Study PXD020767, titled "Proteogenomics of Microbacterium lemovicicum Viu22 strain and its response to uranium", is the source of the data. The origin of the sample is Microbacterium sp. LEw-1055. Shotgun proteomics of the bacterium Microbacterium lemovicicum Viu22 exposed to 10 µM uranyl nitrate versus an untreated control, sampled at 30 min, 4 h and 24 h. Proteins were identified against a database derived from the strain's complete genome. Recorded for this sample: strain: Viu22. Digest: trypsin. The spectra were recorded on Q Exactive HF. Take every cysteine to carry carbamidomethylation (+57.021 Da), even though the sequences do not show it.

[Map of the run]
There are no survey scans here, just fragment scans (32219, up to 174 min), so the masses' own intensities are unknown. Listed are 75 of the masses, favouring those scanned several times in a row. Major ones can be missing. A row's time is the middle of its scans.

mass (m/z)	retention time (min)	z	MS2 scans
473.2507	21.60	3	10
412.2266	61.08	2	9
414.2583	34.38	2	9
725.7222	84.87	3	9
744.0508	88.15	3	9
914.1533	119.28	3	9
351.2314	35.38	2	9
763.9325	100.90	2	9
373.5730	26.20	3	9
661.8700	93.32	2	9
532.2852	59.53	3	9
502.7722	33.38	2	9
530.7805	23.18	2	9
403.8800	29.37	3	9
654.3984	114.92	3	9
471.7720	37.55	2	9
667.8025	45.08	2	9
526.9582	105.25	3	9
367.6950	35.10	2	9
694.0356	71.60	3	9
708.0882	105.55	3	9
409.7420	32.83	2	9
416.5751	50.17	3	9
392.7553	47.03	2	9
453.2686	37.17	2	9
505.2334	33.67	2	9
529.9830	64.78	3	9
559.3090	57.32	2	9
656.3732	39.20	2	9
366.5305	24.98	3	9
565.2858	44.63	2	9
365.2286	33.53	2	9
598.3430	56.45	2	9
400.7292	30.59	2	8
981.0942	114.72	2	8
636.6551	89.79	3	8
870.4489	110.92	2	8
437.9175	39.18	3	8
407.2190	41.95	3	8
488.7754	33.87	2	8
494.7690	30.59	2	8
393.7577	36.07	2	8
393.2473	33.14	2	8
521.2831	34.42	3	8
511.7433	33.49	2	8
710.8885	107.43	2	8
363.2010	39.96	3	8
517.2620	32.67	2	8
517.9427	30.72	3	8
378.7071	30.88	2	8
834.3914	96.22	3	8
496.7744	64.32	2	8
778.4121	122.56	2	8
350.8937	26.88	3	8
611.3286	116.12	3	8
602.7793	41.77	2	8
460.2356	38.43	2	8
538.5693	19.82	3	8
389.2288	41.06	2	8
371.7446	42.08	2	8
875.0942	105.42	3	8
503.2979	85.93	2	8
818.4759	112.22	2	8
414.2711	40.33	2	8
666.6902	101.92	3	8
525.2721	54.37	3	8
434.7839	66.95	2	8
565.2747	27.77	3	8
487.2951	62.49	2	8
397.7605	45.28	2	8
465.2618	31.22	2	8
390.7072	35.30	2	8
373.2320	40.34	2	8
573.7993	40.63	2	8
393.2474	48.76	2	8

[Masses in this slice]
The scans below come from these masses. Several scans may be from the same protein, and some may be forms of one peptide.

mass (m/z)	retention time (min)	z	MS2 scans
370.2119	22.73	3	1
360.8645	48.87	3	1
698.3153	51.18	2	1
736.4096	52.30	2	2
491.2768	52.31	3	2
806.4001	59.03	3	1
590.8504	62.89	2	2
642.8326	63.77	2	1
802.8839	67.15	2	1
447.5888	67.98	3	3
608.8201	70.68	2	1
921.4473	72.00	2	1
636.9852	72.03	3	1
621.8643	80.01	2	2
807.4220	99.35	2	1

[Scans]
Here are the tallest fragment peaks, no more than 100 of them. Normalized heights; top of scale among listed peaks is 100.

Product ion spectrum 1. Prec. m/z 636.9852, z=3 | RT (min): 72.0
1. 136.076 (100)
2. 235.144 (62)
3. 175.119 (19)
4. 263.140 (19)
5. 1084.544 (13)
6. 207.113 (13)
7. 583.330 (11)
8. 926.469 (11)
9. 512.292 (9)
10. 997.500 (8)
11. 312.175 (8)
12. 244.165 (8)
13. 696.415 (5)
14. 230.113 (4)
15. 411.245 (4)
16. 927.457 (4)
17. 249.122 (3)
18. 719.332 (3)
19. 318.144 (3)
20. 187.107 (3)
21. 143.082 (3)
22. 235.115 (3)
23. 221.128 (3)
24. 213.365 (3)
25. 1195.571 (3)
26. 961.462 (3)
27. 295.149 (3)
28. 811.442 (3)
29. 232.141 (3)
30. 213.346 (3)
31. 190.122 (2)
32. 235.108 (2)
Rank 1: YVVSFTQSADDLATVHR 99%
Peak identities: 136.076 (Y immonium) | 175.119 (y1) | 187.107 (VS internal) | 207.113 (SF-CO internal) | 221.128 (FT-CO internal) | 230.113 (TQ internal) | 235.108 (SF internal) | 235.144 (a2) | 249.122 (FT internal) | 263.140 (b2) | 295.149 (y2-NH3) | 312.175 (y2) | 411.245 (y3) | 512.292 (y4) | 583.330 (y5) | 696.415 (y6) | 811.442 (y7) | 926.469 (y8) | 997.500 (y9) | 1084.544 (y10) | 1195.571 (y11-NH3)

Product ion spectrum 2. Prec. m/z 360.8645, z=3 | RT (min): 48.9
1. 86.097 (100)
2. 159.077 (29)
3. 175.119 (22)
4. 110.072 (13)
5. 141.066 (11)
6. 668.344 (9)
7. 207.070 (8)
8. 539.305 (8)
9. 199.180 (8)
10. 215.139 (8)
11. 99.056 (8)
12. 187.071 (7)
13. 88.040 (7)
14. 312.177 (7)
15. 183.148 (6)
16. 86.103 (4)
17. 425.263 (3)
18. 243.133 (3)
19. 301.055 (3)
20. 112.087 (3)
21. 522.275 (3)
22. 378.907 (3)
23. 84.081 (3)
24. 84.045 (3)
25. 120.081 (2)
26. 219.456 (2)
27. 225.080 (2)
Rank 1: DALLENLHR 99%
Source protein: Chromosome partitioning protein ParB (RSA3_06705, A0A147F991, Microbacterium testaceum)
Peak identities: 84.045 (E-H2O immonium) | 86.097 (L/I immonium) | 88.040 (a1) | 110.072 (H immonium) | 112.087 (R-NH3 immonium) | 159.077 (a2) | 175.119 (y1) | 187.071 (b2) | 215.139 (LE-CO internal) | 243.133 (LE internal) | 312.177 (y2) | 425.263 (y3) | 522.275 (y4-NH3) | 539.305 (y4) | 668.344 (y5)

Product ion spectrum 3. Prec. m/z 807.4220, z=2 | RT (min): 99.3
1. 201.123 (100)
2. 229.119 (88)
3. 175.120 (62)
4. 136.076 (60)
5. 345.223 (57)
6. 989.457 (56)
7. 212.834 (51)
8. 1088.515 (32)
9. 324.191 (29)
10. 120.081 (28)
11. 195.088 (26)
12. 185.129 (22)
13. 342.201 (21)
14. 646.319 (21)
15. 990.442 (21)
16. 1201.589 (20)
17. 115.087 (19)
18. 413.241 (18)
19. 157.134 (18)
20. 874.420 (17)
Rank 1: EVLALVDIDEGDLGR 99%
Peak identities: 157.134 (LA-CO internal) | 175.120 (y1) | 185.129 (LA internal) | 201.123 (a2) | 229.119 (b2) | 324.191 (b3-H2O) | 342.201 (b3) | 345.223 (y3) | 413.241 (b4) | 646.319 (y6) | 874.420 (y8) | 989.457 (y9) | 1088.515 (y10) | 1201.589 (y11)

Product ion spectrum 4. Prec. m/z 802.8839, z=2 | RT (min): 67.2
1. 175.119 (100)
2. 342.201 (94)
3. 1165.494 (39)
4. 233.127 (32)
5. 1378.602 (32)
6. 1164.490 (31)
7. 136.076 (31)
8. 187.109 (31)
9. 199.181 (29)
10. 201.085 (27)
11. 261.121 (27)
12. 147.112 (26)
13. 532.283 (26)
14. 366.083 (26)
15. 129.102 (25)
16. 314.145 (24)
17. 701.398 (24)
Rank 1: ILDVAEDMADTQQR 90%
Peak identities: 175.119 (y1) | 199.181 (a2) | 201.085 (AE internal) | 342.201 (b3) | 532.283 (y4) | 1164.490 (y10) | 1165.494 (y10 M+1) | 1378.602 (y12)

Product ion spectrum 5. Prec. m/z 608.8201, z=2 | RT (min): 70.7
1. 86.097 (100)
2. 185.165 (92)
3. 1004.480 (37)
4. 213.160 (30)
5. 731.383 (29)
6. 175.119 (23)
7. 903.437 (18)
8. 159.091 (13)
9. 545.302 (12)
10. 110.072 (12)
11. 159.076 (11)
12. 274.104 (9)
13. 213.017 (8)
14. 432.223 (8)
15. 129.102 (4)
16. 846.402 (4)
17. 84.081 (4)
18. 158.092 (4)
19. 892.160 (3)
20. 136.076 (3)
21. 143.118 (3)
Rank 1: LVTGDWLQER 99%
Peak identities: 86.097 (L/I immonium) | 158.092 (y1-NH3) | 159.076 (TG internal) | 159.091 (W immonium) | 175.119 (y1) | 185.165 (a2) | 213.160 (b2) | 274.104 (TGD internal) | 432.223 (y3) | 545.302 (y4) | 731.383 (y5) | 846.402 (y6) | 903.437 (y7) | 1004.480 (y8)

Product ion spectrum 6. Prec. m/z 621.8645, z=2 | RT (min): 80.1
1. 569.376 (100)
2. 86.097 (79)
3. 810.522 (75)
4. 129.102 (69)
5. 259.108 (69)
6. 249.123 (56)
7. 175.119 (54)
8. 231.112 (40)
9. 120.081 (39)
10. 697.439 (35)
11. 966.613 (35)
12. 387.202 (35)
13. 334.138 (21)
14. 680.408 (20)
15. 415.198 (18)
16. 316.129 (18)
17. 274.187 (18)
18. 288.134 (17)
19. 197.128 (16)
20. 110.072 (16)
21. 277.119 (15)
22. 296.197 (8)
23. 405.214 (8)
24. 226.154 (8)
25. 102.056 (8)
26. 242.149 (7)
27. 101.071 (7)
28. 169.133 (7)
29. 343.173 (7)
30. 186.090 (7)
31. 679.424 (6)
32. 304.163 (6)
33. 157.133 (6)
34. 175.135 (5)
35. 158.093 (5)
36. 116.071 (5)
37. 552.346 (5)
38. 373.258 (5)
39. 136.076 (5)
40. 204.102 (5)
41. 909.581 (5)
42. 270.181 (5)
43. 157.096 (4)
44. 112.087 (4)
Rank 1: EFGVLQPVVVR 99%
Source protein: Chromosome partitioning protein ParB (RSA3_06705, A0A147F991, Microbacterium testaceum)
Peak identities: 86.097 (L/I immonium) | 101.071 (Q immonium) | 102.056 (a1) | 112.087 (R-NH3 immonium) | 120.081 (F immonium) | 129.102 (GV-CO internal) | 157.096 (GV internal) | 158.093 (y1-NH3) | 169.133 (PV-CO internal) | 175.119 (y1) | 197.128 (PV internal) | 242.149 (LQ internal) | 249.123 (a2) | 259.108 (b2-H2O) | 270.181 (GVL internal) | 274.187 (y2) | 277.119 (b2) | 296.197 (PVV internal) | 316.129 (b3-H2O) | 334.138 (b3) | 373.258 (y3) | 415.198 (b4-H2O) | 552.346 (y5-NH3) | 569.376 (y5) | 680.408 (y6-NH3) | 697.439 (y6) | 810.522 (y7) | 909.581 (y8) | 966.613 (y9)

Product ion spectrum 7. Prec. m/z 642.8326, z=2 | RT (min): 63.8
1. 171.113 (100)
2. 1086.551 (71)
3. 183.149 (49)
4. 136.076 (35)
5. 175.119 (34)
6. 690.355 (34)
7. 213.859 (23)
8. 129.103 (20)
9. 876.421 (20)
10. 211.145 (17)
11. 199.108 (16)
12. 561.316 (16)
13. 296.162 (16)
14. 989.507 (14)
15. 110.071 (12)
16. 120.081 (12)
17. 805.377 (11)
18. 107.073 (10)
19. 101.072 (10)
Rank 1: TPPLADEAPFAR 99%
Peak identities: 120.081 (F immonium) | 171.113 (a2) | 175.119 (y1) | 183.149 (PL-CO internal) | 199.108 (b2) | 211.145 (PL internal) | 296.162 (b3) | 561.316 (y5) | 690.355 (y6) | 805.377 (y7) | 876.421 (y8) | 989.507 (y9) | 1086.551 (y10)

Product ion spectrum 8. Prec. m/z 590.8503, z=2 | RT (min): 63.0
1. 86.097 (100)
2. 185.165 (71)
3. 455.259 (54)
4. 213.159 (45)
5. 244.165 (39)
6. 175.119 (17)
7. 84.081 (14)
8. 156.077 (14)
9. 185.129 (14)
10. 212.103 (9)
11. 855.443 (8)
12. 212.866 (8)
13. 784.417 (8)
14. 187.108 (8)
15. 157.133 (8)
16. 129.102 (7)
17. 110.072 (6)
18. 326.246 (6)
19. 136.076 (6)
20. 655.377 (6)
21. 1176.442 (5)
Rank 1: LVLAESIPNPK 99%
Peak identities: 84.081 (K-NH3 immonium) | 86.097 (L/I immonium) | 129.102 (y1-H2O) | 157.133 (LA-CO internal) | 185.129 (LA internal) | 185.165 (a2) | 212.103 (PN internal) | 213.159 (b2) | 244.165 (y2) | 326.246 (b3) | 455.259 (y4) | 655.377 (y6) | 784.417 (y7)

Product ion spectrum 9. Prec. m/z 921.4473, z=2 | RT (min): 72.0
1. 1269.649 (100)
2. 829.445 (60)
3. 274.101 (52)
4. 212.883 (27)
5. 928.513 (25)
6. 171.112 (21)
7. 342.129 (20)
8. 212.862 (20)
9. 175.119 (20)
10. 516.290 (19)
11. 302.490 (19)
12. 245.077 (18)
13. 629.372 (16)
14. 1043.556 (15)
Rank 1: VATGDEPEDVAEIAAQAR 90%
Peak identities: 171.112 (b2) | 175.119 (y1) | 245.077 (DE internal) | 274.101 (TGD internal) | 342.129 (DEP internal) | 516.290 (y5) | 629.372 (y6) | 829.445 (y8) | 928.513 (y9) | 1043.556 (y10) | 1269.649 (y12)

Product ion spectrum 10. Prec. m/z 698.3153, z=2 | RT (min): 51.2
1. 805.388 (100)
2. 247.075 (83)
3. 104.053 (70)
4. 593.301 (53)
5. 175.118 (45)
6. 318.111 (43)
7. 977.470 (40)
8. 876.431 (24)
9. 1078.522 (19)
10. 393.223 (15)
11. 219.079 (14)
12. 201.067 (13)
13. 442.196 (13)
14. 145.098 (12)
Rank 1: MDATTAPDAEFAR 99%
Peak identities: 104.053 (M immonium) | 175.118 (y1) | 219.079 (a2) | 247.075 (b2) | 318.111 (b3) | 393.223 (y3) | 593.301 (y5) | 805.388 (y7) | 876.431 (y8) | 977.470 (y9) | 1078.522 (y10)

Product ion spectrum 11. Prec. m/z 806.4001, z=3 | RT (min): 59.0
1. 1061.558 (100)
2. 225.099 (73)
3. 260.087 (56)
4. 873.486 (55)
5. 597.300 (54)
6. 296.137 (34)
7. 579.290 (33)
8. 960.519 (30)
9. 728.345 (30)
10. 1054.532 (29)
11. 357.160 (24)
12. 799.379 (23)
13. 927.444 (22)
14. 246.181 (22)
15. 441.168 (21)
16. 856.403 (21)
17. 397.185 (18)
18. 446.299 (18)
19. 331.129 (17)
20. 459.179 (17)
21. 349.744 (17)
Rank 1: SHATTVMAGASGDAVTSPMQATVVK 99%
Peak identities: 225.099 (b2) | 246.181 (y2) | 260.087 (SGD internal) | 296.137 (b3) | 331.129 (ASGD internal) | 357.160 (PMQ internal) | 397.185 (b4) | 446.299 (y4) | 579.290 (b6-H2O) | 597.300 (b6) | 728.345 (b7) | 799.379 (b8) | 856.403 (b9) | 873.486 (y8) | 927.444 (b10) | 960.519 (y9) | 1061.558 (y10)

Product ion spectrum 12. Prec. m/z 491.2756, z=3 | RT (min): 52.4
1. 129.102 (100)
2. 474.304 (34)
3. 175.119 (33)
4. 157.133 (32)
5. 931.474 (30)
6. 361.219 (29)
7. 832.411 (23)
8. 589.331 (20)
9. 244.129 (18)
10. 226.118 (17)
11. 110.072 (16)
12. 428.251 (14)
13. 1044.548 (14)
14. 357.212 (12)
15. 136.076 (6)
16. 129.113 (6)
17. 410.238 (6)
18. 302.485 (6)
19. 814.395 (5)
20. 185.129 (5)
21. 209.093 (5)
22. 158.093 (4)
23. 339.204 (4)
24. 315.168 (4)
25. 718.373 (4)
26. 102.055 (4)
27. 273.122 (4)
Rank 1: LADKIVNEDLSVR 99%
Source protein: Chromosome partitioning protein ParB (RSA3_06705, A0A147F991, Microbacterium testaceum)
Peak identities: 102.055 (E immonium) | 129.113 (R immonium) | 157.133 (a2) | 158.093 (y1-NH3) | 175.119 (y1) | 185.129 (b2) | 244.129 (DK internal) | 315.168 (ADK internal) | 357.212 (DKI internal) | 361.219 (y3) | 410.238 (b4-H2O) | 428.251 (b4) | 474.304 (y4) | 589.331 (y5) | 718.373 (y6) | 832.411 (y7) | 931.474 (y8)

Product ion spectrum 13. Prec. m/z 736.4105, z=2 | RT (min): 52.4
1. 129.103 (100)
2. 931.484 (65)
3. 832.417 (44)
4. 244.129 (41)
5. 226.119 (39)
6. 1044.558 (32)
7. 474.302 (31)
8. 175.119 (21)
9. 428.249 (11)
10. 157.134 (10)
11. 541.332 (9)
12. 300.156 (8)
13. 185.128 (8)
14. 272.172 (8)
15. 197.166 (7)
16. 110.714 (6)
Same neutral mass as scan 12, at another charge and at about the same time. The peaks in common include that scan's b2, b4, y1, y4, y7 and y8.
Rank 1: LADKIVNEDLSVR 99%
Source protein: Chromosome partitioning protein ParB (RSA3_06705, A0A147F991, Microbacterium testaceum)
Peak identities: 157.134 (a2) | 175.119 (y1) | 185.128 (b2) | 244.129 (DK internal) | 300.156 (b3) | 428.249 (b4) | 474.302 (y4) | 541.332 (b5) | 832.417 (y7) | 931.484 (y8) | 1044.558 (y9)

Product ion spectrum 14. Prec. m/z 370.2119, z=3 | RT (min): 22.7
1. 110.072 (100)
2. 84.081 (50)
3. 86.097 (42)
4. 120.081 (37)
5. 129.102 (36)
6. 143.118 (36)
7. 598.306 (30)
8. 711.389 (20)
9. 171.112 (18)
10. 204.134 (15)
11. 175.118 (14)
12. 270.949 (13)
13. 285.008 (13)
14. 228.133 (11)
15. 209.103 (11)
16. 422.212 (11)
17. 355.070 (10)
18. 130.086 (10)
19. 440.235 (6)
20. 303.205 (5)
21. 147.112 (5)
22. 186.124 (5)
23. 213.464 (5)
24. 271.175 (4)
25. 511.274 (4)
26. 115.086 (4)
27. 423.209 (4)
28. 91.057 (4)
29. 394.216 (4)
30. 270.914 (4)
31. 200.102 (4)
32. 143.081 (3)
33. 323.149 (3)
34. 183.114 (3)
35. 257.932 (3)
Rank 1: VAAGVLSAGHAR 99%
Source protein: Chromosome partitioning protein ParB (RSA3_06705, A0A147F991, Microbacterium testaceum)
Peak identities: 86.097 (L/I immonium) | 110.072 (H immonium) | 115.086 (AA-CO internal) | 143.081 (AA internal) | 143.118 (a2) | 171.112 (b2) | 175.118 (y1) | 200.102 (AAG internal) | 209.103 (HA internal) | 228.133 (AGV internal) | 423.209 (y4-NH3) | 440.235 (y4) | 511.274 (y5) | 598.306 (y6) | 711.389 (y7)

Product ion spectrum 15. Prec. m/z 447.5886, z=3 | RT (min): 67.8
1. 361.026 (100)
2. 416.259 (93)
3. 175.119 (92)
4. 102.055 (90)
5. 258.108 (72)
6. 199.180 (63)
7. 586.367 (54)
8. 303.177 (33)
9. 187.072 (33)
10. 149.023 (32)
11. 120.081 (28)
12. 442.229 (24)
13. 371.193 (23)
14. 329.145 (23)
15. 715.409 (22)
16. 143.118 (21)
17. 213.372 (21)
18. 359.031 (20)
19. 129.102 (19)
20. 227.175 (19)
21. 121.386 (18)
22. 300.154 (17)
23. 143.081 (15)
Rank 1: IIADAAAEGLIQR 90%
Source protein: Small ribosomal subunit protein uS2 (rpsB, A0A147EVH8, Microbacterium testaceum)
Peak identities: 102.055 (E immonium) | 143.081 (AA internal) | 175.119 (y1) | 187.072 (AD internal) | 199.180 (a2) | 227.175 (b2) | 258.108 (ADA internal) | 300.154 (IAD internal) | 303.177 (y2) | 329.145 (ADAA internal) | 371.193 (IADA internal) | 416.259 (y3) | 586.367 (y5) | 715.409 (y6)

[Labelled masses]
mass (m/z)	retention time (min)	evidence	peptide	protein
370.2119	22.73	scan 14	VAAGVLSAGHAR	Chromosome partitioning protein ParB (A0A147F991)
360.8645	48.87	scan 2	DALLENLHR	Chromosome partitioning protein ParB (A0A147F991)
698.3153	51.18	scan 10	MDATTAPDAEFAR	-
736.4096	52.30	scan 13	LADKIVNEDLSVR	Chromosome partitioning protein ParB (A0A147F991)
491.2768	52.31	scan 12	LADKIVNEDLSVR	Chromosome partitioning protein ParB (A0A147F991)
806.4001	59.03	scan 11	SHATTVMAGASGDAVTSPMQATVVK	-
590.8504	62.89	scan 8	LVLAESIPNPK	-
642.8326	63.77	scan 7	TPPLADEAPFAR	-
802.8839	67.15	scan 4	ILDVAEDMADTQQR	-
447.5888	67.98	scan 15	IIADAAAEGLIQR	rpsB
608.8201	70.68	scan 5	LVTGDWLQER	-
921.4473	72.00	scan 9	VATGDEPEDVAEIAAQAR	-
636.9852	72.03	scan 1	YVVSFTQSADDLATVHR	-
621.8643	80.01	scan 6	EFGVLQPVVVR	Chromosome partitioning protein ParB (A0A147F991)
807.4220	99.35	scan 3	EVLALVDIDEGDLGR	-

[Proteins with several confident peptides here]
- Scans 2, 6, 12, 13 and 14: 4 peptides of Chromosome partitioning protein ParB (RSA3_06705, A0A147F991, Microbacterium testaceum). These scans cover residues 98-108, 150-158, 212-223 and 237-249 of its 326 residues.